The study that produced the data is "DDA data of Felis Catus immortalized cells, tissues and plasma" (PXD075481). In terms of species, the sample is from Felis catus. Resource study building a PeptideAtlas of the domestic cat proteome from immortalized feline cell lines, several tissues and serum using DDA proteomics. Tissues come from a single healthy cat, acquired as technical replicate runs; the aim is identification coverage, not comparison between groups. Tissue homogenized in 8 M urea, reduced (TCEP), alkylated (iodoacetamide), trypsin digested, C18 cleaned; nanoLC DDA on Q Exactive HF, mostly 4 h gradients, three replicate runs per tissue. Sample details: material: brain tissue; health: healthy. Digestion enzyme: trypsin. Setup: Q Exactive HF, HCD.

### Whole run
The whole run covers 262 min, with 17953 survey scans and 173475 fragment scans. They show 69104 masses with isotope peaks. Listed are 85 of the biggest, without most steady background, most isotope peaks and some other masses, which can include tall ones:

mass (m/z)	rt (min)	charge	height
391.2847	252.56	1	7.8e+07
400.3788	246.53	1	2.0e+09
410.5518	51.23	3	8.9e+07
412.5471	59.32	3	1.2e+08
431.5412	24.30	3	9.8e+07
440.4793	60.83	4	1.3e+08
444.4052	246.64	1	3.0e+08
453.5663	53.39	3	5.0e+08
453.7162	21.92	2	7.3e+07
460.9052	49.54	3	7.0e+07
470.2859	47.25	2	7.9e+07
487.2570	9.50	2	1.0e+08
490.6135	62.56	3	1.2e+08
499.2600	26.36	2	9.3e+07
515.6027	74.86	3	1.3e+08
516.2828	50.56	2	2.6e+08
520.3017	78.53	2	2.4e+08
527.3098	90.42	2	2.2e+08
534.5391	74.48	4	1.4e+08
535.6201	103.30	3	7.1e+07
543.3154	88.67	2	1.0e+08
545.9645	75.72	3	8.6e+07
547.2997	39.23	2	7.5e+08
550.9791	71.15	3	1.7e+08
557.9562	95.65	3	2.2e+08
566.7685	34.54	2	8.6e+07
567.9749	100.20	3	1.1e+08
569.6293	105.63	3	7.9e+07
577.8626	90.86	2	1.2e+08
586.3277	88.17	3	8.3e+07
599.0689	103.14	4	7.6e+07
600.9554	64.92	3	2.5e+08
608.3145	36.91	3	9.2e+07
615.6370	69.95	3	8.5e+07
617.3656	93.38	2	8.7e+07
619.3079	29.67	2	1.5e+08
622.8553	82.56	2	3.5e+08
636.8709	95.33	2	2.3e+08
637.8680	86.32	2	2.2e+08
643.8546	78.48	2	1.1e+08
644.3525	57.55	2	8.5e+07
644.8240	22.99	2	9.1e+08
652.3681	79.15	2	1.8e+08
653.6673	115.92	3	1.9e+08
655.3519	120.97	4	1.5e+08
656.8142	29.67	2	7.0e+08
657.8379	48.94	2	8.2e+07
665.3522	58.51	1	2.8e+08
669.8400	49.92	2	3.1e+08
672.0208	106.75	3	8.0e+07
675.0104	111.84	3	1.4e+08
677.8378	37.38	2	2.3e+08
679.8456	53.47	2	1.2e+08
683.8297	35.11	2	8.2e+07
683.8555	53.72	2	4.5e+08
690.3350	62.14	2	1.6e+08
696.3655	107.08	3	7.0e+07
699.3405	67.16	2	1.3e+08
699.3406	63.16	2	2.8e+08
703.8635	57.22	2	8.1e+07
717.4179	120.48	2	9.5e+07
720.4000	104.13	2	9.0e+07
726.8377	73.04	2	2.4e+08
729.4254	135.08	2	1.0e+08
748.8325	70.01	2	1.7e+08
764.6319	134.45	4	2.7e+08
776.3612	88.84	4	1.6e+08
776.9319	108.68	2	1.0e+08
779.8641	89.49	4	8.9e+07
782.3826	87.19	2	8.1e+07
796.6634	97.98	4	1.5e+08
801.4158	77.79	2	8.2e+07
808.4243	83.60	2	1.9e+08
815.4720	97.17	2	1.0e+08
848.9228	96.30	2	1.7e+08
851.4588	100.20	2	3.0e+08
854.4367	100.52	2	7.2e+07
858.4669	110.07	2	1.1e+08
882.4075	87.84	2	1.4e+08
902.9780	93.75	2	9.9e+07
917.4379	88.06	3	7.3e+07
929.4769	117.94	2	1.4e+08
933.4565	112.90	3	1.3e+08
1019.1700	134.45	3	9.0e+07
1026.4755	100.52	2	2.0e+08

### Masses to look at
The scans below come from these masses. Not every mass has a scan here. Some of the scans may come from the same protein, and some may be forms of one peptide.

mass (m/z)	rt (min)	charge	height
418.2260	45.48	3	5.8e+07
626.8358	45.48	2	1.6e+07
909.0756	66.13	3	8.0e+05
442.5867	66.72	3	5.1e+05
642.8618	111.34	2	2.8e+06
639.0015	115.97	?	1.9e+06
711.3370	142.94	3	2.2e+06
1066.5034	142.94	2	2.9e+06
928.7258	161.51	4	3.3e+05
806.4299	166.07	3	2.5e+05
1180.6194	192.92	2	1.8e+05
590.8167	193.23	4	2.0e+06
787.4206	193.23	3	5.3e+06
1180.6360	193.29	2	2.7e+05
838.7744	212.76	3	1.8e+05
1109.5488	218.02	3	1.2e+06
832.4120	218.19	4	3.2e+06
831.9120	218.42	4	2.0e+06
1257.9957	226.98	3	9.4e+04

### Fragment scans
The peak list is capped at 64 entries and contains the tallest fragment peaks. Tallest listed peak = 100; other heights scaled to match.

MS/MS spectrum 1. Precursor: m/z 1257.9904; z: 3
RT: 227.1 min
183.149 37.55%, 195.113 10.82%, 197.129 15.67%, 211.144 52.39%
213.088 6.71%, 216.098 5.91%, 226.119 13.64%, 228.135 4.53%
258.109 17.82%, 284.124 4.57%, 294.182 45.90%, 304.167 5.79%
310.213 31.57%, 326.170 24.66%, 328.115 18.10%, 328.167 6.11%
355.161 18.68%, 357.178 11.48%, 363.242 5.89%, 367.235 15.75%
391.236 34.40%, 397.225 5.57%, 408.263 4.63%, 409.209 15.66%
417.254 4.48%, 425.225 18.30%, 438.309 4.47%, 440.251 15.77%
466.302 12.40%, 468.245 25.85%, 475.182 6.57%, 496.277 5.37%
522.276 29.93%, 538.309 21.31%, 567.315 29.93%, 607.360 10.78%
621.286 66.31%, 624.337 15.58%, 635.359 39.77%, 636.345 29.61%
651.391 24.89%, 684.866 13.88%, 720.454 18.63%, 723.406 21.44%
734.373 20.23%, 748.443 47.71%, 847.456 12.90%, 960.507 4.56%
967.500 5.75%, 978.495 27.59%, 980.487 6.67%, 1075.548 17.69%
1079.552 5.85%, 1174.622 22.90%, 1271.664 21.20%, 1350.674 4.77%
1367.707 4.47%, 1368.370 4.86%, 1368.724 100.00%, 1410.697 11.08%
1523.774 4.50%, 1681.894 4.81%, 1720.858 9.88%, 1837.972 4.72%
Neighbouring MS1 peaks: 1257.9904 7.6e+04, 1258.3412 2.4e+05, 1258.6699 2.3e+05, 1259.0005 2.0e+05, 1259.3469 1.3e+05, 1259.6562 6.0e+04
Top candidate: AADPLVGVFLWGVAHSINELSQVPPPVMLLPDDFK
Match confidence: 90%
Lower-ranked matches: n/a
Source protein: Phosphatidylinositol 5-phosphate 4-kinase type-2 gamma (PIP4K2C, A0ABI7Z5Z7)
Peak labels: {"y(2)+": 294.182, "y(3)+": 409.209, "y(5)+": 621.286, "y(6)+": 734.373, "y(7)+": 847.456, "y(8)+": 978.495, "y(10)+": 1174.622, "y(11)+": 1271.664, "y(11)++": 636.345, "y(12)+": 1368.724, "y(12)++": 684.866, "b(3)+": 258.109, "b(4)+": 355.161, "b(5)+": 468.245, "b(6)+": 567.315, "b(7)+": 624.337, "b(8)+": 723.406, "a(5)+": 440.251, "internal PL-CO": 183.149, "internal PP": 195.113, "internal VP": 197.129, "internal PL": 211.144, "internal DP": 213.088, "internal SQ": 216.098, "internal IN": 228.135, "internal ADP": 284.124, "internal GVF": 304.167, "internal PLV": 310.213, "internal DPL": 326.170, "internal PDD": 328.115, "internal PVM": 328.167, "internal INE": 357.178, "internal PLVG": 367.235, "internal VPPP": 391.236, "internal PPVM": 425.225, "internal PLVGV": 466.302, "internal PDDF": 475.182, "internal PPPVM": 522.276, "internal PPVML": 538.309, "internal PPPVML": 635.359, "internal PPVMLL": 651.391}

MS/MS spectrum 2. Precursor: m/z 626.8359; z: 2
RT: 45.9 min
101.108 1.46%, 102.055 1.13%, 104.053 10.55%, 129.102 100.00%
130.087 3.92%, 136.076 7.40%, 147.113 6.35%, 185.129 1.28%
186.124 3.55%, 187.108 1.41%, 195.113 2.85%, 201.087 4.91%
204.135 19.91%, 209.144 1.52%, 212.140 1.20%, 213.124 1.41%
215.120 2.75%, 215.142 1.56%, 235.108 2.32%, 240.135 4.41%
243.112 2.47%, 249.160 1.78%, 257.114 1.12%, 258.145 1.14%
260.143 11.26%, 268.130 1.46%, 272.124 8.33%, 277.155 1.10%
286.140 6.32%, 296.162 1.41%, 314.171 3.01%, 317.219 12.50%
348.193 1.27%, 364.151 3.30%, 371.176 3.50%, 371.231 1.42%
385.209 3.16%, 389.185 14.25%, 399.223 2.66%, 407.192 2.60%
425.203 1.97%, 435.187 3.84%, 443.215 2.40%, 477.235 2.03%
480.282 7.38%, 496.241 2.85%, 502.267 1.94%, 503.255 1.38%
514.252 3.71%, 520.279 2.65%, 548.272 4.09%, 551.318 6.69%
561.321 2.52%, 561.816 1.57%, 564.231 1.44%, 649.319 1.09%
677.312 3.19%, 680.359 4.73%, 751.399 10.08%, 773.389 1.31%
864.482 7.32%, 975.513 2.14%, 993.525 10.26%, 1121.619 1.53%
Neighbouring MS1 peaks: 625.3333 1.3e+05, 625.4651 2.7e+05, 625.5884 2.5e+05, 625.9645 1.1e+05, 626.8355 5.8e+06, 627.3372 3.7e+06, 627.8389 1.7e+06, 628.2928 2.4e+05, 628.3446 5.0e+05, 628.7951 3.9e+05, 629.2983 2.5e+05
Top candidate: MKEIAEAYLGK
Match confidence: 99%
Lower-ranked matches: n/a
Source protein: Heat shock protein family A (Hsp70) member 8 (HSPA8, A0ABI7YYV4)
Peak labels: {"y(1)+": 147.113, "y(2)+": 204.135, "y(3)+": 317.219, "y(4)+": 480.282, "y(5)+": 551.318, "y(6)+": 680.359, "y(7)+": 751.399, "y(8)+": 864.482, "y(9)+": 993.525, "y(10)+": 1121.619, "b(2)+": 260.143, "b(3)+": 389.185, "b(4)+": 502.267, "b(7)+": 773.389, "y(1)-H2O+": 129.102, "y(1)-NH3+": 130.087, "y(2)-H2O+": 186.124, "y(2)-NH3+": 187.108, "y(9)-H2O+": 975.513, "b(3)-H2O+": 371.176, "internal IA": 185.129, "internal AE": 201.087, "internal AY": 235.108, "internal KE-H2O": 240.135, "internal YL-CO": 249.160, "internal KE": 258.145, "internal AEA": 272.124, "internal YL": 277.155, "internal EIA-H2O": 296.162, "internal EIA": 314.171, "internal AYL": 348.193, "internal EAY": 364.151, "internal KEI": 371.231, "internal IAEA": 385.209, "internal AEAY": 435.187, "internal EIAE": 443.215, "internal EAYL": 477.235, "immonium K": 101.108, "immonium E": 102.055, "immonium M": 104.053, "immonium Y": 136.076}

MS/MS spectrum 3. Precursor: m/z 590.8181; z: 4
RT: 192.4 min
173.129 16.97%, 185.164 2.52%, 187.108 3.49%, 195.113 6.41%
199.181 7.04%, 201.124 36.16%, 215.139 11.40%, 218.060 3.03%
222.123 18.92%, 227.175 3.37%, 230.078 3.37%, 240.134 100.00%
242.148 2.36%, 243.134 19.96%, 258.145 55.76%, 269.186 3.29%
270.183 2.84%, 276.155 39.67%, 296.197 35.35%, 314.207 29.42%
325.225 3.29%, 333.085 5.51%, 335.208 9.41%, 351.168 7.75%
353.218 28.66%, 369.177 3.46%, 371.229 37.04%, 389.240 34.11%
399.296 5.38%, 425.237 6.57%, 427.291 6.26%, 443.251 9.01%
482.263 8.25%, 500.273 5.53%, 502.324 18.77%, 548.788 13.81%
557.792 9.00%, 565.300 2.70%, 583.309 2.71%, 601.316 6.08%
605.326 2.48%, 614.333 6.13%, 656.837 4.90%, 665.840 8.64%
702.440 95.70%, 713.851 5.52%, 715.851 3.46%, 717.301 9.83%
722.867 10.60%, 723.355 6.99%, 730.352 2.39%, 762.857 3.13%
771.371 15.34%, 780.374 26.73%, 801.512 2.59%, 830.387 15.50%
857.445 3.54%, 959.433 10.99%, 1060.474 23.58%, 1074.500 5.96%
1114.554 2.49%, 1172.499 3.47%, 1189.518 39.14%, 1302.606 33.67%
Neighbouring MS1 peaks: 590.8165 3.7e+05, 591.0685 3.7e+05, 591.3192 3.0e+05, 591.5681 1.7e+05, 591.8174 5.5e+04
Top candidate: EKIETELRDICNDVLSLLEK
Match confidence: 99%
Lower-ranked matches: n/a
Source protein: 14-3-3 domain-containing protein (YWHAZ, A0ABI7YZZ8)
Peak labels: {"y(2)+": 276.155, "y(3)+": 389.240, "y(4)+": 502.324, "y(6)+": 702.440, "y(7)+": 801.512, "b(2)+": 258.145, "b(3)+": 371.229, "b(4)+": 500.273, "b(5)+": 601.316, "b(9)++": 557.792, "b(10)++": 614.333, "b(11)++": 665.840, "b(12)++": 722.867, "b(13)++": 780.374, "b(2)-H2O+": 240.134, "b(3)-H2O+": 353.218, "b(4)-H2O+": 482.263, "b(5)-H2O+": 583.309, "b(9)-H2O++": 548.788, "b(10)-H2O++": 605.326, "b(11)-H2O++": 656.837, "b(12)-H2O++": 713.851, "b(13)-H2O++": 771.371, "internal LS-CO": 173.129, "internal LL-CO": 199.181, "internal LS": 201.124, "internal IE-CO": 215.139, "internal CN": 218.060, "internal LL": 227.175, "internal ND": 230.078, "internal IE": 243.134, "internal LSL-H2O": 296.197, "internal LSL": 314.207, "internal CND": 333.085, "internal LSLL": 427.291, "internal SLLE": 443.251}

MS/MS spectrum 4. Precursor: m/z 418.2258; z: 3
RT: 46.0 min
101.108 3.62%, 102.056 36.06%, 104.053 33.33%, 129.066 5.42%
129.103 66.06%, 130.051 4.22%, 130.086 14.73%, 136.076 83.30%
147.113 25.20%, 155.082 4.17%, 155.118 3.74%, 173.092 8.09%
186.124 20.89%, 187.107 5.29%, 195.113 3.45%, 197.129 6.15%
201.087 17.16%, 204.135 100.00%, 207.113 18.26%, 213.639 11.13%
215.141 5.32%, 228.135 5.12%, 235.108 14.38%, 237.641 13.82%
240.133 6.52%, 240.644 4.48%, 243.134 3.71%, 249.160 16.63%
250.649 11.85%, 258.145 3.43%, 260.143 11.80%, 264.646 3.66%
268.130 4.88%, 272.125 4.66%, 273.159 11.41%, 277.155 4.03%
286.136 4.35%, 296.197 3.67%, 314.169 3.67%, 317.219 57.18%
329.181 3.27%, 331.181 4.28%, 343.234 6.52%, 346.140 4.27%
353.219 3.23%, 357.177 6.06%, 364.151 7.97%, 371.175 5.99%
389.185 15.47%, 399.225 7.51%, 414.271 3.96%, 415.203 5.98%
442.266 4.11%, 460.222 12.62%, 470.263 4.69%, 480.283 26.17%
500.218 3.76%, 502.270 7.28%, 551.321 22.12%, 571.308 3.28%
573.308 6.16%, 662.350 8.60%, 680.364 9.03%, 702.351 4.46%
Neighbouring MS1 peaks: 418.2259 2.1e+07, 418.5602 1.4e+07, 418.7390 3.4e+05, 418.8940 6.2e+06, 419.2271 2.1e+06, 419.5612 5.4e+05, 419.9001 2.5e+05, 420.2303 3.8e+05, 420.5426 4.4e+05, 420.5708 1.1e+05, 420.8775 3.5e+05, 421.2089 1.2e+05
The same neutral mass as scan 2, in a different charge state and at about the same time. The peaks in common include scan 2's b(3)+, b(4)+, y(1)+, y(2)+, y(3)+, y(4)+, y(5)+ and y(6)+.
Top candidate: MKEIAEAYLGK
Match confidence: 99%
Lower-ranked matches: n/a
Source protein: Heat shock protein family A (Hsp70) member 8 (HSPA8, A0ABI7YYV4)
Peak labels: {"y(1)+": 147.113, "y(2)+": 204.135, "y(3)+": 317.219, "y(4)+": 480.283, "y(4)++": 240.644, "y(5)+": 551.321, "y(6)+": 680.364, "b(2)+": 260.143, "b(3)+": 389.185, "b(4)+": 502.270, "b(5)+": 573.308, "b(6)+": 702.351, "y(1)-H2O+": 129.103, "y(1)-NH3+": 130.086, "y(2)-H2O+": 186.124, "y(2)-NH3+": 187.107, "y(6)-H2O+": 662.350, "b(3)-H2O+": 371.175, "internal AE-CO": 173.092, "internal AE": 201.087, "internal AY-CO": 207.113, "internal EI-CO": 215.141, "internal AY": 235.108, "internal KE-H2O": 240.133, "internal EI": 243.134, "internal YL-CO": 249.160, "internal KE": 258.145, "internal AEA": 272.125, "internal YL": 277.155, "internal EAY-H2O": 346.140, "internal EAY": 364.151, "internal KEIA": 442.266, "immonium K": 101.108, "immonium E": 102.056, "immonium M": 104.053, "immonium Y": 136.076}

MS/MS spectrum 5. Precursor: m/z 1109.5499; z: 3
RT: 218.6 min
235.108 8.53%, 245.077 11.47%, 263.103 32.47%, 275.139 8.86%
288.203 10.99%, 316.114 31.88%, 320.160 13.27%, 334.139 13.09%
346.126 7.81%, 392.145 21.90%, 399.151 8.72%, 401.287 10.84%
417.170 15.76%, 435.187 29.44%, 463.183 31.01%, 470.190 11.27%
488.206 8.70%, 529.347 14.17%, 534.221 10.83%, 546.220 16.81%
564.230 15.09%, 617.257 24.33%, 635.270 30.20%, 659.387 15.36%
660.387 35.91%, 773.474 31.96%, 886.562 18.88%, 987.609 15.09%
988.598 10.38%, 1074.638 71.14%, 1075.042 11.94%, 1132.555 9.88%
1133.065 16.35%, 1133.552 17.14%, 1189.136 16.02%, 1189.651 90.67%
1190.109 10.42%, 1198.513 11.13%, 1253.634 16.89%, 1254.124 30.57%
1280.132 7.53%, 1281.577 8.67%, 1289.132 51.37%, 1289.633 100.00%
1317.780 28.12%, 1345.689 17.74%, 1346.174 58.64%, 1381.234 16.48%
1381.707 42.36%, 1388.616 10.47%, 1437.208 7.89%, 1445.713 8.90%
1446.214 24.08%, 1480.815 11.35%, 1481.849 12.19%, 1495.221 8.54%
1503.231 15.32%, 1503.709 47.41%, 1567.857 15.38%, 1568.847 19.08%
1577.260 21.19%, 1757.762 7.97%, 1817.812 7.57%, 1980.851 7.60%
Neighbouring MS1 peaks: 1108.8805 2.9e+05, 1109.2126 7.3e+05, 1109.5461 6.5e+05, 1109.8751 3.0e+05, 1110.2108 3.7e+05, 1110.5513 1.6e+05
Top candidate: TAFDEAIAELDTLSEESYKDSTLVM(+15.99)QLLR plus a sodium ion in place of a proton (+21.982 Da), site not determined
Match confidence: 40%
Lower-ranked matches: n/a
Source protein: a variant or close relative of 14-3-3 domain-containing protein (YWHAZ, A0ABI7YZZ8), if the peptide is right
Peak labels: {"y(2)+": 288.203, "y(3)+": 401.287, "y(4)+": 529.347, "y(19)++": 1133.552, "y(20)++": 1190.109, "b(3)+": 320.160, "b(4)+": 435.187, "b(5)+": 564.230, "b(6)+": 635.270, "b(11)+": 1198.513, "b(16)+": 1757.762, "y(26)-H2O++": 1495.221, "b(4)-H2O+": 417.170, "b(5)-H2O+": 546.220, "b(6)-H2O+": 617.257, "b(12)-H2O+": 1281.577}

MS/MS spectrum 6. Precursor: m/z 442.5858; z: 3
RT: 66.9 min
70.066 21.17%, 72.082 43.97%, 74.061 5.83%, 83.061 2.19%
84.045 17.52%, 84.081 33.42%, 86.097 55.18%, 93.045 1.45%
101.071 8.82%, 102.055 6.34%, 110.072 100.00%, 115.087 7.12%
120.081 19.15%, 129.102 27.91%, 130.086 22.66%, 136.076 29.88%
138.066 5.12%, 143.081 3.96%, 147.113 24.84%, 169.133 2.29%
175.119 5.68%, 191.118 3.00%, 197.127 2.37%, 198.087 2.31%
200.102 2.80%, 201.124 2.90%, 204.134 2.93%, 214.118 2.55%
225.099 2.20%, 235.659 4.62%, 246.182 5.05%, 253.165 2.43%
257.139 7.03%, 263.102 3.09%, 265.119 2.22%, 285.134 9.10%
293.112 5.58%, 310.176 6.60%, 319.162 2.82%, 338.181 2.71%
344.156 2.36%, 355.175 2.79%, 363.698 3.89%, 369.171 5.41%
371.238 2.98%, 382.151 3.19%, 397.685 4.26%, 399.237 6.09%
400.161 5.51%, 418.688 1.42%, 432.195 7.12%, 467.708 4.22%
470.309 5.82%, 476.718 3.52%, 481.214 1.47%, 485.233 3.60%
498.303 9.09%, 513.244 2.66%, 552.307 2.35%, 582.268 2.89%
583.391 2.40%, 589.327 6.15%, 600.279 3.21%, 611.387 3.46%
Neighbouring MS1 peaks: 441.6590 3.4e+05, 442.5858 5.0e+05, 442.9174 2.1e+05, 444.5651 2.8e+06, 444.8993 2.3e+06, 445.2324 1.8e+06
Top candidate: LREVLYELYK
Match confidence: 99%
Lower-ranked matches: n/a
Source protein: V-type proton ATPase subunit C (ATP6V1C1, A0ABI7Y5Y2)
Peak labels: {"y(1)+": 147.113, "y(1)++": 74.061, "y(2)+": 310.176, "y(4)+": 552.307, "b(3)+": 399.237, "b(4)+": 498.303, "b(5)+": 611.387, "y(1)-H2O+": 129.102, "y(1)-NH3+": 130.086, "b(2)-NH3+": 253.165, "b(3)-H2O++": 191.118, "a(3)+": 371.238, "a(4)+": 470.309, "a(5)+": 583.391, "immonium V": 72.082, "immonium E-H2O": 84.045, "immonium K-NH3": 84.081, "immonium L/I": 86.097, "immonium E": 102.055, "immonium Y": 136.076}

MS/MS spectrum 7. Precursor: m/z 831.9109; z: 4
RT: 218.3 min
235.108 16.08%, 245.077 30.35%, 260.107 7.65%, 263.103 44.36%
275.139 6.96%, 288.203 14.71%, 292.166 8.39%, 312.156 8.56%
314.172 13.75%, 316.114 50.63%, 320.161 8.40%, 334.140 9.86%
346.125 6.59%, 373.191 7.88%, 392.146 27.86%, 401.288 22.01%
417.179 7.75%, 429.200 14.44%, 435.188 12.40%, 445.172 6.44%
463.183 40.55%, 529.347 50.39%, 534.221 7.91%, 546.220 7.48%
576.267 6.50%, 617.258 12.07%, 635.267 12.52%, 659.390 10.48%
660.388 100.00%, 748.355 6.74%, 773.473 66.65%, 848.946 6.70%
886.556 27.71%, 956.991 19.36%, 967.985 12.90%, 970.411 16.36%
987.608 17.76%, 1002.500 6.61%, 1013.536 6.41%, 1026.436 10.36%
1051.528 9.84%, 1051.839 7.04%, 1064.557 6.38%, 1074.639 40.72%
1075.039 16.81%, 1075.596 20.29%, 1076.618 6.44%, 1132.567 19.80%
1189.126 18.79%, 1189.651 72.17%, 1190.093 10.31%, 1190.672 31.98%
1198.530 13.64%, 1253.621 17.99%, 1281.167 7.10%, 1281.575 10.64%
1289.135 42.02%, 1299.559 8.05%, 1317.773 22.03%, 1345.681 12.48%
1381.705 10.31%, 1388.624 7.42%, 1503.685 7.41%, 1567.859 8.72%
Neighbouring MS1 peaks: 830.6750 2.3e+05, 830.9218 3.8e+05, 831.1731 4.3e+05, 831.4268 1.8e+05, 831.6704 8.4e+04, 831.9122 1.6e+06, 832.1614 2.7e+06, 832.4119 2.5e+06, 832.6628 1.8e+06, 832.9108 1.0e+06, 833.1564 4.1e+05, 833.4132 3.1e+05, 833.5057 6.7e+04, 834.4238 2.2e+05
Top candidate: TAFDEAIAELDTLSEESYKDSTLIMQLLR and a sodium ion in place of a proton (+21.982 Da), position not fixed by the fragments
Match confidence: 90%
Lower-ranked matches: n/a
Source protein: 14-3-3 domain-containing protein (YWHAZ, A0ABI7YZZ8)
Peak labels: {"y(2)+": 288.203, "y(3)+": 401.288, "y(4)+": 529.347, "y(5)+": 660.388, "y(6)+": 773.473, "y(7)+": 886.556, "y(8)+": 987.608, "y(9)+": 1074.639, "y(10)+": 1189.651, "y(11)+": 1317.773, "y(11)++": 659.390, "y(13)+": 1567.859, "y(14)++": 848.946, "y(16)++": 956.991, "y(17)++": 1013.536, "y(21)++": 1253.621, "y(22)++": 1289.135, "y(23)++": 1345.681, "y(26)+++": 1002.500, "y(27)+++": 1051.528, "b(3)+": 320.161, "b(4)+": 435.188, "b(6)+": 635.267, "b(7)+": 748.355, "b(9)+": 970.411, "b(11)+": 1198.530, "b(12)+": 1299.559, "b(4)-H2O+": 417.179, "b(5)-H2O+": 546.220, "b(6)-H2O+": 617.258, "b(12)-H2O+": 1281.575, "a(3)+": 292.166, "internal FD-CO": 235.108, "internal DE": 245.077, "internal MQ": 260.107, "internal FD": 263.103, "internal EAI": 314.172, "internal DEA": 316.114, "internal AFD": 334.140, "internal SEE": 346.125, "internal IMQ": 373.191, "internal FDE": 392.146, "internal DEAI": 429.200, "internal AFDE": 463.183}

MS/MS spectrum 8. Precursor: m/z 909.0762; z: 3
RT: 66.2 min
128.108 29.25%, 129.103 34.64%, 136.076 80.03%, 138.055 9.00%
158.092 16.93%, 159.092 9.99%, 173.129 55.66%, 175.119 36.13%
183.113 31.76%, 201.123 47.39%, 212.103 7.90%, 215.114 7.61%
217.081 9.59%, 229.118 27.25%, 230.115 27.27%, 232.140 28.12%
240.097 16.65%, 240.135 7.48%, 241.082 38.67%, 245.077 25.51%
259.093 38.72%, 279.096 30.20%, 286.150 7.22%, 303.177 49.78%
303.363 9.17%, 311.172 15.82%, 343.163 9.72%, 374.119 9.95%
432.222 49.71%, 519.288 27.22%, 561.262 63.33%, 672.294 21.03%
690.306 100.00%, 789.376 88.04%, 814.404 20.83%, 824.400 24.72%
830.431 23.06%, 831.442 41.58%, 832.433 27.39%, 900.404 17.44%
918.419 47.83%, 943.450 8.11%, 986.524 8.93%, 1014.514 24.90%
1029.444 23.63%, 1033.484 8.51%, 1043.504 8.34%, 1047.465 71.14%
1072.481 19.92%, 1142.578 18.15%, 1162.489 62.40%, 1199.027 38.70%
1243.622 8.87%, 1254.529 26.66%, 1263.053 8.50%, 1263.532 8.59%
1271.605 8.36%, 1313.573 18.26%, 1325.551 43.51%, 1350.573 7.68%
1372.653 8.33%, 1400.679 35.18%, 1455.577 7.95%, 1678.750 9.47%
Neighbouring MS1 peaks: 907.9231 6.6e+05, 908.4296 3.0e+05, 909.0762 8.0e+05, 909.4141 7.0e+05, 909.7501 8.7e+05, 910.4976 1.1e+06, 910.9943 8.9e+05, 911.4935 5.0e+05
Top candidate: VTQGTIREEQEEYDEEVEEEAGR
Match confidence: 99%
Lower-ranked matches: n/a
Source protein: FERM domain-containing protein (EPB41L2, A0ABI7X4X9)
Peak labels: {"y(1)+": 175.119, "y(2)+": 232.140, "y(3)+": 303.177, "y(4)+": 432.222, "y(5)+": 561.262, "y(6)+": 690.306, "y(7)+": 789.376, "y(8)+": 918.419, "y(9)+": 1047.465, "y(10)+": 1162.489, "y(11)+": 1325.551, "y(20)++": 1199.027, "y(21)++": 1263.053, "y(22)++": 1313.573, "b(2)+": 201.123, "b(9)+": 1014.514, "b(10)+": 1142.578, "b(11)+": 1271.605, "b(12)+": 1400.679, "b(14)+": 1678.750, "y(1)-NH3+": 158.092, "y(2)-NH3+": 215.114, "y(3)-NH3+": 286.150, "y(6)-H2O+": 672.294, "y(8)-H2O+": 900.404, "y(9)-H2O+": 1029.444, "y(21)-NH3++": 1254.529, "b(2)-H2O+": 183.113, "b(3)-H2O+": 311.172, "a(2)+": 173.129, "a(9)+": 986.524, "a(11)+": 1243.622, "internal TQ-H2O": 212.103, "internal DE-CO": 217.081, "internal EV": 229.118, "internal TQ": 230.115, "internal EE-H2O": 241.082, "internal DE": 245.077, "internal EE": 259.093, "internal YD": 279.096, "internal DEE": 374.119, "immonium Y": 136.076}

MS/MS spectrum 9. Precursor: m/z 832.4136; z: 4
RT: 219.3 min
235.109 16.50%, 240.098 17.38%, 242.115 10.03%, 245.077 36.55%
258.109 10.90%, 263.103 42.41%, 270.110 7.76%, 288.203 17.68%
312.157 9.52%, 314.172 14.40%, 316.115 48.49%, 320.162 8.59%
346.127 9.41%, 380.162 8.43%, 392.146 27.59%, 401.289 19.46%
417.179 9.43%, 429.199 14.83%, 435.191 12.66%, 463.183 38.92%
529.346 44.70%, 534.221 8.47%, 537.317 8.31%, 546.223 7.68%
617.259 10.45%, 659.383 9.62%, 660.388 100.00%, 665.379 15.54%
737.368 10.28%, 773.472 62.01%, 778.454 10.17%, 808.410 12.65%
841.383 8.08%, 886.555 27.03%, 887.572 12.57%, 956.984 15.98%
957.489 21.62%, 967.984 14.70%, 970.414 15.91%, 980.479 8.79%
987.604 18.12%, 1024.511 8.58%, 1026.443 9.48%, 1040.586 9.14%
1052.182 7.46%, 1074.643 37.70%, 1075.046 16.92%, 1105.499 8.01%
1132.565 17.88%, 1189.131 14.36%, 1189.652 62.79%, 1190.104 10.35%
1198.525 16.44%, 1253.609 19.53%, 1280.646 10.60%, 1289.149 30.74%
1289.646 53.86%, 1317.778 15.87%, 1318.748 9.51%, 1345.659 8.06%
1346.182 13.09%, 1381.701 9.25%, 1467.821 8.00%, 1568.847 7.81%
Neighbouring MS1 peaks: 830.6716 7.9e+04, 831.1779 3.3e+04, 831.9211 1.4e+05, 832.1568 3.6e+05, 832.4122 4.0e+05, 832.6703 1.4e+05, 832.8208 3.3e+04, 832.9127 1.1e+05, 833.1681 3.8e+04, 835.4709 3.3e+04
Top candidate: TAFDEAIAELDTLSEESYKDSTLVM(+15.99)QLLR, carrying a sodium ion in place of a proton (+21.982 Da) at an undetermined site
Match confidence: 40%
Lower-ranked matches: n/a
Source protein: a variant or close relative of 14-3-3 domain-containing protein (YWHAZ, A0ABI7YZZ8), if the peptide is right
Peak labels: {"y(2)+": 288.203, "y(3)+": 401.289, "y(4)+": 529.346, "y(27)+++": 1052.182, "b(3)+": 320.162, "b(4)+": 435.191, "b(9)+": 970.414, "b(11)+": 1198.525, "b(4)-H2O+": 417.179, "b(5)-H2O+": 546.223, "b(6)-H2O+": 617.259}

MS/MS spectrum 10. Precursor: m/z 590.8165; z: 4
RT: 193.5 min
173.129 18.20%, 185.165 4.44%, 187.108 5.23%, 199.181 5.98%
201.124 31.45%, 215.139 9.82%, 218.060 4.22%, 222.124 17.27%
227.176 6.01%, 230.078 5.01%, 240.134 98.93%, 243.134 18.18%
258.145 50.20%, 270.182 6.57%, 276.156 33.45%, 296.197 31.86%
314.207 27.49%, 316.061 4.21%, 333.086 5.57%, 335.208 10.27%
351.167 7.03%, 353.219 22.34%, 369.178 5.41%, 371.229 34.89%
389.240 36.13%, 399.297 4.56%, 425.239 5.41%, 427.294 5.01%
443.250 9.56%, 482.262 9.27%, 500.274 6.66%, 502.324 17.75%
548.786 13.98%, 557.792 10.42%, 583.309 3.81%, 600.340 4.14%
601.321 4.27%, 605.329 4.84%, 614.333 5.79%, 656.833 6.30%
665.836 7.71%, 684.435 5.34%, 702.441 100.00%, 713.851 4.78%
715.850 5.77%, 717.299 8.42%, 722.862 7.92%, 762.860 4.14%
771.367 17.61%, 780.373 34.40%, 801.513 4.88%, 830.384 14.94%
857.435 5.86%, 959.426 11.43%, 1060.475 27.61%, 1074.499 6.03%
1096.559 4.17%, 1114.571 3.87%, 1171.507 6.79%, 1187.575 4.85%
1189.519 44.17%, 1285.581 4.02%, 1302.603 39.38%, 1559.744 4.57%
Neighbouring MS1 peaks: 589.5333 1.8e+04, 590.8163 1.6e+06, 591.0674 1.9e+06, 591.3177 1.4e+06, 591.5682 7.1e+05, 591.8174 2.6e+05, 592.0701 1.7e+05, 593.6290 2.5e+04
The same precursor as scan 3. The peaks in common include scan 3's b(11)++, b(12)++, b(13)++, y(2)+, y(3)+, y(4)+, y(6)+ and y(7)+.
Top candidate: EKIETELRDICNDVLSLLEK
Match confidence: 99%
Lower-ranked matches: n/a
Source protein: 14-3-3 domain-containing protein (YWHAZ, A0ABI7YZZ8)
Peak labels: {"y(2)+": 276.156, "y(3)+": 389.240, "y(4)+": 502.324, "y(6)+": 702.441, "y(7)+": 801.513, "b(2)+": 258.145, "b(3)+": 371.229, "b(4)+": 500.274, "b(5)+": 601.321, "b(9)+": 1114.571, "b(9)++": 557.792, "b(10)++": 614.333, "b(11)++": 665.836, "b(12)++": 722.862, "b(13)+": 1559.744, "b(13)++": 780.373, "y(6)-H2O+": 684.435, "b(2)-H2O+": 240.134, "b(3)-H2O+": 353.219, "b(4)-H2O+": 482.262, "b(5)-H2O+": 583.309, "b(9)-H2O+": 1096.559, "b(9)-H2O++": 548.786, "b(10)-H2O++": 605.329, "b(11)-H2O++": 656.833, "b(12)-H2O++": 713.851, "b(13)-H2O++": 771.367, "internal LS-CO": 173.129, "internal LL-CO": 199.181, "internal LS": 201.124, "internal IE-CO": 215.139, "internal CN": 218.060, "internal LL": 227.176, "internal ND": 230.078, "internal IE": 243.134, "internal LSL-H2O": 296.197, "internal LSL": 314.207, "internal CND": 333.086, "internal LSLL": 427.294, "internal SLLE": 443.250}

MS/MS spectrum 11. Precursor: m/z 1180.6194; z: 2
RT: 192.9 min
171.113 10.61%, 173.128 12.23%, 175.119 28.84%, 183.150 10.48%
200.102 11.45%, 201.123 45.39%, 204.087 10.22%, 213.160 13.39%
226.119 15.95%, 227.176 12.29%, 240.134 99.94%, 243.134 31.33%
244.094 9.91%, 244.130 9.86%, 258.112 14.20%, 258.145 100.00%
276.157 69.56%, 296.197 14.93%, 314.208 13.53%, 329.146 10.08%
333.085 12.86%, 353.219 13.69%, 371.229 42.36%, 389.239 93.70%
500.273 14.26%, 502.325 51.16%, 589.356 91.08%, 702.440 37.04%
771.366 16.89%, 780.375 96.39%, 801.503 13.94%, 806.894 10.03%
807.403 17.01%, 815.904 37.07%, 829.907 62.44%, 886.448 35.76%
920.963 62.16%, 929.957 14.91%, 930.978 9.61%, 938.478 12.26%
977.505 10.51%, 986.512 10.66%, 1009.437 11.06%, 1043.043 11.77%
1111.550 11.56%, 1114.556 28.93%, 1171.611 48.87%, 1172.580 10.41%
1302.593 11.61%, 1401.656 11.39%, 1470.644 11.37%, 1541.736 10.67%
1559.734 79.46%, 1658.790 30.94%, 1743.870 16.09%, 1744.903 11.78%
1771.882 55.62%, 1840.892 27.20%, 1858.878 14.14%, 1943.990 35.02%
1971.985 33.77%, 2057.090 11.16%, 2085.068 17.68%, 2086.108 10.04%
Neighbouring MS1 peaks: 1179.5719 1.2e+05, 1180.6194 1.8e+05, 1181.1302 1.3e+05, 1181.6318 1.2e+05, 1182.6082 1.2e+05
The same neutral mass as scan 10, in a different charge state. The peaks in common include scan 10's b(9)+, b(13)+, b(13)++, y(2)+, y(3)+, y(4)+, y(6)+ and y(7)+.
Top candidate: EKIETELRDICNDVLSLLEK
Match confidence: 99%
Lower-ranked matches: n/a
Source protein: 14-3-3 domain-containing protein (YWHAZ, A0ABI7YZZ8)
Peak labels: {"y(2)+": 276.157, "y(3)+": 389.239, "y(4)+": 502.325, "y(5)+": 589.356, "y(6)+": 702.440, "y(7)+": 801.503, "y(16)++": 930.978, "b(2)+": 258.145, "b(3)+": 371.229, "b(4)+": 500.273, "b(9)+": 1114.556, "b(13)+": 1559.734, "b(13)++": 780.375, "b(14)+": 1658.790, "b(14)++": 829.907, "b(15)+": 1771.882, "b(15)++": 886.448, "b(16)++": 929.957, "b(17)+": 1971.985, "b(17)++": 986.512, "b(18)+": 2085.068, "b(18)++": 1043.043, "y(18)-NH3+": 2086.108, "b(2)-H2O+": 240.134, "b(3)-H2O+": 353.219, "b(13)-H2O+": 1541.736, "b(13)-H2O++": 771.366, "b(16)-H2O+": 1840.892, "b(16)-H2O++": 920.963, "b(17)-H2O++": 977.505, "a(18)+": 2057.090, "precursor-H2O++": 1171.611, "internal LS-CO": 173.128, "internal LS": 201.123, "internal VL": 213.160, "internal LL": 227.176, "internal IE": 243.134, "internal LSL-H2O": 296.197, "internal LSL": 314.208, "internal NDV": 329.146, "internal CND": 333.085}

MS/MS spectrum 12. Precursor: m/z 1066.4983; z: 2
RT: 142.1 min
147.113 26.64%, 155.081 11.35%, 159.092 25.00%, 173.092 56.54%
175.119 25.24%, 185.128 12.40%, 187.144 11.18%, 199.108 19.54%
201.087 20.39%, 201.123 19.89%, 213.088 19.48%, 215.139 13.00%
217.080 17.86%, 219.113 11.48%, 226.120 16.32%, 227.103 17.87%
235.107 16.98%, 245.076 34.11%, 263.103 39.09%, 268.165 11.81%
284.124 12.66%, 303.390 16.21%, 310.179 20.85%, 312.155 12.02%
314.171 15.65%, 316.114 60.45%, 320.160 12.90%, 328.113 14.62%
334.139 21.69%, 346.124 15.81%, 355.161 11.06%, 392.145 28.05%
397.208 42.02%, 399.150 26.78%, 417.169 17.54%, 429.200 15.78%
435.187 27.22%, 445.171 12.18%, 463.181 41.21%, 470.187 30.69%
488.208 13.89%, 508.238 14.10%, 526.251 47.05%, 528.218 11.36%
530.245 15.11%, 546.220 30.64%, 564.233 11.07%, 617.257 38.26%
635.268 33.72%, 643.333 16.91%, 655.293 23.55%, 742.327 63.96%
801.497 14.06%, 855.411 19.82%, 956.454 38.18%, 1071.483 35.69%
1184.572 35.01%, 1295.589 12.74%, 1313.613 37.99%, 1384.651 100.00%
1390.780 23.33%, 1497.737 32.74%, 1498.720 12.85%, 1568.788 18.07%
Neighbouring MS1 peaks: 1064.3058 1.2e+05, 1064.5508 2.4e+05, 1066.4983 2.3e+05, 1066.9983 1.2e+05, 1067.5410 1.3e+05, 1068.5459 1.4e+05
Compared with scan 7, the neutral mass is about 1192.63 Da lighter. Shared peaks include that scan's b(3)+, b(4)+ and b(6)+.
Top candidate: TAFDEAIAELDTLSEESYK
Match confidence: 99%
Lower-ranked matches: n/a
Source protein: 14-3-3 domain-containing protein (YWHAZ, A0ABI7YZZ8)
Peak labels: {"y(1)+": 147.113, "y(2)+": 310.179, "y(3)+": 397.208, "y(4)+": 526.251, "y(5)+": 655.293, "y(6)+": 742.327, "y(7)+": 855.411, "y(8)+": 956.454, "y(9)+": 1071.483, "y(10)+": 1184.572, "y(11)+": 1313.613, "y(12)+": 1384.651, "y(13)+": 1497.737, "y(14)+": 1568.788, "b(2)+": 173.092, "b(3)+": 320.160, "b(4)+": 435.187, "b(5)+": 564.233, "b(6)+": 635.268, "y(4)-H2O+": 508.238, "y(11)-H2O+": 1295.589, "b(2)-H2O+": 155.081, "b(5)-H2O+": 546.220, "b(6)-H2O+": 617.257, "internal AI": 185.128, "internal TL-CO": 187.144, "internal EA": 201.087, "internal LS": 201.123, "internal TL": 215.139, "internal DT": 217.080, "internal AF": 219.113, "internal FD-CO": 235.107, "internal DE": 245.076, "internal FD": 263.103, "internal EAI": 314.171, "internal DEA": 316.114, "internal SEE-H2O": 328.113, "internal AFD": 334.139, "internal SEE": 346.124, "internal FDE": 392.145, "internal DEAI": 429.200, "internal AFDE": 463.181}

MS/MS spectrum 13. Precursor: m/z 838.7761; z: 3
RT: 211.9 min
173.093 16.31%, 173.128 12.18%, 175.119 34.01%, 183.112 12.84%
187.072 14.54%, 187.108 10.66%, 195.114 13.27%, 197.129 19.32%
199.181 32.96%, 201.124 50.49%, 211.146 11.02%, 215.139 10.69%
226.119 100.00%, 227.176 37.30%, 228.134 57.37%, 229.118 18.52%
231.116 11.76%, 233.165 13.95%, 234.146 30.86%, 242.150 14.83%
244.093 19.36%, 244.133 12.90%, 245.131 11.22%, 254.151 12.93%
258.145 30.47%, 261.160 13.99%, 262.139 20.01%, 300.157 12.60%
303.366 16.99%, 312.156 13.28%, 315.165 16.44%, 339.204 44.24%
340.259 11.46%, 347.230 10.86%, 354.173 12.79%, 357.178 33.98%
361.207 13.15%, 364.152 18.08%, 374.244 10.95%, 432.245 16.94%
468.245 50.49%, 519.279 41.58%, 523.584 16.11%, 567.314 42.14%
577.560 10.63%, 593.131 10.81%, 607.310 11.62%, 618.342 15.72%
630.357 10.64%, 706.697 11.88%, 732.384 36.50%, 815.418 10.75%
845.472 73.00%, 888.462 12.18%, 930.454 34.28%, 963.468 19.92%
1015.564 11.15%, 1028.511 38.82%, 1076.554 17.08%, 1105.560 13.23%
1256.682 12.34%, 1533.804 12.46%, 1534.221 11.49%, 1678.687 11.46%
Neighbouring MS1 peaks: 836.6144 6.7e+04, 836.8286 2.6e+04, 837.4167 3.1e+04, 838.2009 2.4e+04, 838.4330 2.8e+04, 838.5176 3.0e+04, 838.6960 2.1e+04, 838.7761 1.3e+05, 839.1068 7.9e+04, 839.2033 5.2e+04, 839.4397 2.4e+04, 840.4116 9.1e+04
Top candidate: GVPQIEVTFDIDANGILNVSAVDK
Match confidence: 90%
Lower-ranked matches: n/a
Source protein: Heat shock protein family A (Hsp70) member 8 (HSPA8, A0ABI7YYV4)
Peak labels: {"y(2)+": 262.139, "y(3)+": 361.207, "y(4)+": 432.245, "y(5)+": 519.279, "y(6)+": 618.342, "y(7)+": 732.384, "y(8)+": 845.472, "y(10)+": 1015.564, "b(3)+": 254.151, "y(2)-H2O+": 244.133, "b(6)-NH3+": 607.310}

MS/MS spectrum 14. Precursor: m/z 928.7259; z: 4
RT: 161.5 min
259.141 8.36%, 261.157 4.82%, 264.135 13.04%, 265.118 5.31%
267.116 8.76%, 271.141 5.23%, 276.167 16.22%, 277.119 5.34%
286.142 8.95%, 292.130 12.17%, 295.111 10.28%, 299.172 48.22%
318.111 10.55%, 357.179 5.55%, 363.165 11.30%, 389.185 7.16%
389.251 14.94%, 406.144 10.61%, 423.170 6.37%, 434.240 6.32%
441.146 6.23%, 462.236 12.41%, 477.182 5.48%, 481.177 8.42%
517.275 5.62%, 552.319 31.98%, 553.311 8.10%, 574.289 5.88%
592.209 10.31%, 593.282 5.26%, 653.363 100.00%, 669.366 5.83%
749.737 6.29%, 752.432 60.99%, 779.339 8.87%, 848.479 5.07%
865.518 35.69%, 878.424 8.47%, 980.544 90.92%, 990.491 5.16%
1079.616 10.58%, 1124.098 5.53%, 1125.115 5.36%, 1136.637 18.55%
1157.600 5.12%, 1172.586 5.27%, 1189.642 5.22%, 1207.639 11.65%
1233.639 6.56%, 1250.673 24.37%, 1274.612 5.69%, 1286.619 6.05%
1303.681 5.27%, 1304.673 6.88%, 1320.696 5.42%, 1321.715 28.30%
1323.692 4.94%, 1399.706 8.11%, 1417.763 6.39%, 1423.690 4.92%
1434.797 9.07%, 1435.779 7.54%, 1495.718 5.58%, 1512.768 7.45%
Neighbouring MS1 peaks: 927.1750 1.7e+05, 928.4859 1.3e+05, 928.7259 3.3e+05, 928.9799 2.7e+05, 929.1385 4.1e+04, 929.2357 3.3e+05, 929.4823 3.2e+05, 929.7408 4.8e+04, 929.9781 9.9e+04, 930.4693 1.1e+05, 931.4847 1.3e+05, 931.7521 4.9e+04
Top candidate: VAQYMADVLEDSKDKVQENLLANGVDLVTYITR isolated at M+1
Match confidence: 50%
Lower-ranked matches: VAQYMADVLEDSKDKVQEN(+0.98)LLANGVDLVTYITR, 25%; VAQYMADVLEDSKDKVQ(+0.98)ENLLANGVDLVTYITR, 10%
Source protein: V-type proton ATPase subunit C (ATP6V1C1, A0ABI7Y5Y2)
Peak labels (best match): {"y(2)+": 276.167, "y(3)+": 389.251, "y(4)+": 552.319, "y(5)+": 653.363, "y(6)+": 752.432, "y(7)+": 865.518, "y(8)+": 980.544, "y(9)+": 1079.616, "y(10)+": 1136.637, "y(11)+": 1250.673, "y(12)+": 1321.715, "y(13)+": 1434.797, "b(3)+": 299.172, "b(4)+": 462.236, "b(5)+": 593.282, "b(7)+": 779.339, "b(26)++": 1423.690, "y(2)-NH3+": 259.141, "y(7)-NH3+": 848.479, "y(11)-NH3+": 1233.639, "y(12)-NH3+": 1304.673, "y(13)-NH3+": 1417.763, "a(4)+": 434.240, "internal QY-CO": 264.135, "internal TY": 265.118, "internal YM-CO": 267.116, "internal NGV": 271.141, "internal ADV": 286.142, "internal QY": 292.130, "internal YM": 295.111, "internal MAD": 318.111, "internal VQE": 357.179, "internal AQY": 363.165, "internal QYM": 423.170, "internal YMAD": 481.177}

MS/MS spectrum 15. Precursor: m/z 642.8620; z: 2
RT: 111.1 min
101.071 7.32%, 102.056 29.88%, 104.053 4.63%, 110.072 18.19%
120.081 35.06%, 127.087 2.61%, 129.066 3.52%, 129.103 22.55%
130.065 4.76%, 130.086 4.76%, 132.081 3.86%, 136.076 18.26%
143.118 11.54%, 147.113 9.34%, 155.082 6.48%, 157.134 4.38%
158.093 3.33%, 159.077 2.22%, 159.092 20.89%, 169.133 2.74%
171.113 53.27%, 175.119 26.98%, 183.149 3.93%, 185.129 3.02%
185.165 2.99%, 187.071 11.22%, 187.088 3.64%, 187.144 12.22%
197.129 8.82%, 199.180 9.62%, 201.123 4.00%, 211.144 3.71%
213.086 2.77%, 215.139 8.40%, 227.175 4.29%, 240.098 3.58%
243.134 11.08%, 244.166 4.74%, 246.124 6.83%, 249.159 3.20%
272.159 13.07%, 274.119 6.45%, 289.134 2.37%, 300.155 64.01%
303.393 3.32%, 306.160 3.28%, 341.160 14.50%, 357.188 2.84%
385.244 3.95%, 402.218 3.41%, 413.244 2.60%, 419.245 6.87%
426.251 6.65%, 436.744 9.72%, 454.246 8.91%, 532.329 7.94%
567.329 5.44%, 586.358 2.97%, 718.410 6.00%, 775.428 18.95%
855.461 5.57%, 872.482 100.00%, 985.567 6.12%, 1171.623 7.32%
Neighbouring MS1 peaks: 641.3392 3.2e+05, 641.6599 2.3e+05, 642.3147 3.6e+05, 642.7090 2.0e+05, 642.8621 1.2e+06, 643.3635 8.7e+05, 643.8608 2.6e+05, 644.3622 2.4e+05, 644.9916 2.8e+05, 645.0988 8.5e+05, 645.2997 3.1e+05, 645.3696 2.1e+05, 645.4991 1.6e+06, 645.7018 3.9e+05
Top candidate: LGELPGWILMR
Match confidence: 99%
Lower-ranked matches: n/a
Source protein: ATP synthase F(0) complex subunit f, mitochondrial (ATP5MF, A0ABI7WET9)
Peak labels: {"y(1)+": 175.119, "y(2)+": 306.160, "y(3)+": 419.245, "y(4)+": 532.329, "y(5)+": 718.410, "y(6)+": 775.428, "y(7)+": 872.482, "y(7)++": 436.744, "y(8)+": 985.567, "y(10)+": 1171.623, "b(2)+": 171.113, "b(3)+": 300.155, "b(4)+": 413.244, "y(1)-NH3+": 158.093, "y(2)-NH3+": 289.134, "y(3)-NH3+": 402.218, "y(7)-NH3+": 855.461, "a(2)+": 143.118, "a(3)+": 272.159, "a(4)+": 385.244, "internal PG-CO": 127.087, "internal PG": 155.082, "internal GE-CO": 159.077, "internal LP-CO": 183.149, "internal GE": 187.071, "internal IL-CO": 199.180, "internal LP": 211.144, "internal EL-CO": 215.139, "internal IL": 227.175, "internal EL": 243.134, "internal PGW": 341.160, "internal LPGW": 454.246, "internal PGWIL": 567.329, "immonium E": 102.056, "immonium M": 104.053, "immonium W": 159.092}

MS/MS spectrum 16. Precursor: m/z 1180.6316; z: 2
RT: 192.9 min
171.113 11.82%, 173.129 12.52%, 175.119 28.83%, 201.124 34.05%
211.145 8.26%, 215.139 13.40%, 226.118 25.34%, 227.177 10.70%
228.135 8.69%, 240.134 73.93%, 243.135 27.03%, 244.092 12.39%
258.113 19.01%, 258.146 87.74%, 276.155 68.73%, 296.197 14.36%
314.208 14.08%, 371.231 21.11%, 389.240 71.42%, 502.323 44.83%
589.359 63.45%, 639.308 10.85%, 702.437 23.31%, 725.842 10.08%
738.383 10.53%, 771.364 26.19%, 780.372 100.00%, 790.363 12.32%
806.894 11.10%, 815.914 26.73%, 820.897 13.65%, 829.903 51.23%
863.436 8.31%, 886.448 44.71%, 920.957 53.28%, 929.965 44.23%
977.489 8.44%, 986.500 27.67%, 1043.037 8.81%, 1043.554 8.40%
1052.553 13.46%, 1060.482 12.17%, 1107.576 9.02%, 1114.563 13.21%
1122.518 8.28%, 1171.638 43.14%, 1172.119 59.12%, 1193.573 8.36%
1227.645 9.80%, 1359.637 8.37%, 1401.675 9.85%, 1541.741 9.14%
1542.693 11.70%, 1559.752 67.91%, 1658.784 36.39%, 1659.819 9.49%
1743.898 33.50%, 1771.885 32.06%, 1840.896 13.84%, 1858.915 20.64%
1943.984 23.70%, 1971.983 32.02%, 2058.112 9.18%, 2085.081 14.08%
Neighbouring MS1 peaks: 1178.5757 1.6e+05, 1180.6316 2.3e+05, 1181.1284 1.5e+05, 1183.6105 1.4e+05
The same neutral mass as scan 3, in a different charge state and at about the same time. Shared peaks include that scan's b(2)+, b(3)+, b(13)++, y(2)+, y(3)+, y(4)+ and y(6)+.
Top candidate: EKIETELRDICNDVLSLLEK
Match confidence: 98%
Lower-ranked matches: n/a
Source protein: 14-3-3 domain-containing protein (YWHAZ, A0ABI7YZZ8)
Peak labels: {"y(2)+": 276.155, "y(3)+": 389.240, "y(4)+": 502.323, "y(5)+": 589.359, "y(6)+": 702.437, "b(2)+": 258.146, "b(3)+": 371.231, "b(9)+": 1114.563, "b(10)+": 1227.645, "b(13)+": 1559.752, "b(13)++": 780.372, "b(14)+": 1658.784, "b(14)++": 829.903, "b(15)+": 1771.885, "b(15)++": 886.448, "b(16)+": 1858.915, "b(16)++": 929.965, "b(17)+": 1971.983, "b(17)++": 986.500, "b(18)+": 2085.081, "b(18)++": 1043.037, "b(19)++": 1107.576, "y(18)-NH3++": 1043.554, "b(2)-H2O+": 240.134, "b(13)-H2O+": 1541.741, "b(13)-NH3+": 1542.693, "b(13)-H2O++": 771.364, "b(14)-H2O++": 820.897, "b(16)-H2O+": 1840.896, "b(16)-H2O++": 920.957, "b(17)-H2O++": 977.489, "a(15)+": 1743.898, "precursor-H2O++": 1171.638, "precursor-NH3++": 1172.119, "internal LS-CO": 173.129, "internal LS": 201.124, "internal IE-CO": 215.139, "internal LL": 227.177, "internal IE": 243.135, "internal LSL-H2O": 296.197, "internal LSL": 314.208}

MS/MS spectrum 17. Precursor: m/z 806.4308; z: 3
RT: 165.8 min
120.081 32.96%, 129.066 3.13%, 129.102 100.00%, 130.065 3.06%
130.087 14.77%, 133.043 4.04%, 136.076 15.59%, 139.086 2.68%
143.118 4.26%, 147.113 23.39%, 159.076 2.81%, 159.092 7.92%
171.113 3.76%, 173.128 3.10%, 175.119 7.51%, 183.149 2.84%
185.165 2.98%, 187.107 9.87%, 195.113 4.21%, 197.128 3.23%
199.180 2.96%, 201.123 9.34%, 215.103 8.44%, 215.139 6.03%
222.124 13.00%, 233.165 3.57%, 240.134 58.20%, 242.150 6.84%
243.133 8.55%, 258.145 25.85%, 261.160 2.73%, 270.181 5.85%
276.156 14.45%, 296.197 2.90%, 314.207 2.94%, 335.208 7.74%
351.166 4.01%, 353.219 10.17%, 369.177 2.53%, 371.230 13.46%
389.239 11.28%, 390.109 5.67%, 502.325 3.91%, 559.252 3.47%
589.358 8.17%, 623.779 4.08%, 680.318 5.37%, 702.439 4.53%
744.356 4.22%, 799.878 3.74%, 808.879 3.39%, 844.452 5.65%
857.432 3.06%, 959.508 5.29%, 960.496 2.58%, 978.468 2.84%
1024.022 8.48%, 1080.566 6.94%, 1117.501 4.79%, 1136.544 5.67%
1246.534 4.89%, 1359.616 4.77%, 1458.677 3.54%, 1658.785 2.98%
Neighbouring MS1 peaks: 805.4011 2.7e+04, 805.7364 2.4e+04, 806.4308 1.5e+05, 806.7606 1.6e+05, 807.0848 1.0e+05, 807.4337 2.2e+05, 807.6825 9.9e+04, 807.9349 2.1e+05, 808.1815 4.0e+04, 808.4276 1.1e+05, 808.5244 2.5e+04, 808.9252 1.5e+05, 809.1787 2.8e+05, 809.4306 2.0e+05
Compared with scan 16, this peptide measures about 57.02 Da heavier. Shared peaks include scan 16's b(2)+, b(3)+, y(2)+, y(3)+, y(4)+, y(5)+ and y(6)+. Shifted by that mass, divided by the ion's charge: scan 16's b(13)++ to 808.879.
Top candidate: EKIETELRDIC(+57.02)NDVLSLLEK
Match confidence: 99%
Lower-ranked matches: n/a
Source protein: 14-3-3 domain-containing protein (YWHAZ, A0ABI7YZZ8)
Peak labels: {"y(1)+": 147.113, "y(2)+": 276.156, "y(3)+": 389.239, "y(4)+": 502.325, "y(5)+": 589.358, "y(6)+": 702.439, "y(14)++": 844.452, "y(16)++": 959.508, "y(17)++": 1024.022, "y(18)++": 1080.566, "b(2)+": 258.145, "b(3)+": 371.230, "b(13)++": 808.879, "y(1)-H2O+": 129.102, "y(1)-NH3+": 130.087, "b(2)-H2O+": 240.134, "b(3)-H2O+": 353.219, "b(13)-H2O++": 799.878, "internal LSL-H2O": 296.197, "internal LSL": 314.207, "internal C(+57.02)ND": 390.109, "immonium C(cam)": 133.043}

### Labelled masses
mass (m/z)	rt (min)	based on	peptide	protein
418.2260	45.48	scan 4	MKEIAEAYLGK	HSPA8
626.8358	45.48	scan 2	MKEIAEAYLGK	HSPA8
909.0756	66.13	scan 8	VTQGTIREEQEEYDEEVEEEAGR	EPB41L2
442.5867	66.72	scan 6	LREVLYELYK	ATP6V1C1
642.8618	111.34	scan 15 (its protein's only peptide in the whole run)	LGELPGWILMR	ATP5MF (rests on one peptide)
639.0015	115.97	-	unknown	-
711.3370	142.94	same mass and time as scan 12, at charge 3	TAFDEAIAELDTLSEESYK	YWHAZ
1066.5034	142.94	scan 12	TAFDEAIAELDTLSEESYK	YWHAZ
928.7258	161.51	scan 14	VAQYMADVLEDSKDKVQENLLANGVDLVTYITR isolated at M+1 (modification uncertain)	ATP6V1C1
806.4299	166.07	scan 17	EKIETELRDIC(+57.02)NDVLSLLEK	YWHAZ
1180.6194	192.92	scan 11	EKIETELRDICNDVLSLLEK	YWHAZ
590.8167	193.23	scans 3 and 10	EKIETELRDICNDVLSLLEK	YWHAZ
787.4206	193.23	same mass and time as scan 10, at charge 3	EKIETELRDICNDVLSLLEK	YWHAZ
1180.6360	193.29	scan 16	EKIETELRDICNDVLSLLEK	YWHAZ
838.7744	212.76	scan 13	GVPQIEVTFDIDANGILNVSAVDK	HSPA8
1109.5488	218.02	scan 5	TAFDEAIAELDTLSEESYKDSTLVM(+15.99)QLLR with a sodium ion in place of a proton (+21.982 Da) (unlocalised) (only a guess)	a variant or close relative of YWHAZ, if the peptide is right
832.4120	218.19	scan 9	TAFDEAIAELDTLSEESYKDSTLVM(+15.99)QLLR plus a sodium ion in place of a proton (+21.982 Da), site not determined (only a guess)	a variant or close relative of YWHAZ, if the peptide is right
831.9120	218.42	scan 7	TAFDEAIAELDTLSEESYKDSTLIMQLLR with a sodium ion in place of a proton (+21.982 Da) (unlocalised)	YWHAZ
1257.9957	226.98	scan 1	AADPLVGVFLWGVAHSINELSQVPPPVMLLPDDFK	PIP4K2C

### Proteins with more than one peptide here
- Scans 2, 4 and 13: 2 peptides of Heat shock protein family A (Hsp70) member 8 (HSPA8, A0ABI7YYV4). These scans cover residues 136-146 and 479-502 of its 655 residues.
- Scans 3, 7, 10, 11, 12, 16 and 17: 3 peptides of 14-3-3 domain-containing protein (YWHAZ, A0ABI7YZZ8). These scans cover residues 84-103 and 203-231 of its 247 residues. Scans 5 and 9 may belong here too.
- Scans 6 and 14: 2 peptides of V-type proton ATPase subunit C (ATP6V1C1, A0ABI7Y5Y2). These scans cover residues 72-104 and 331-340 of its 439 residues.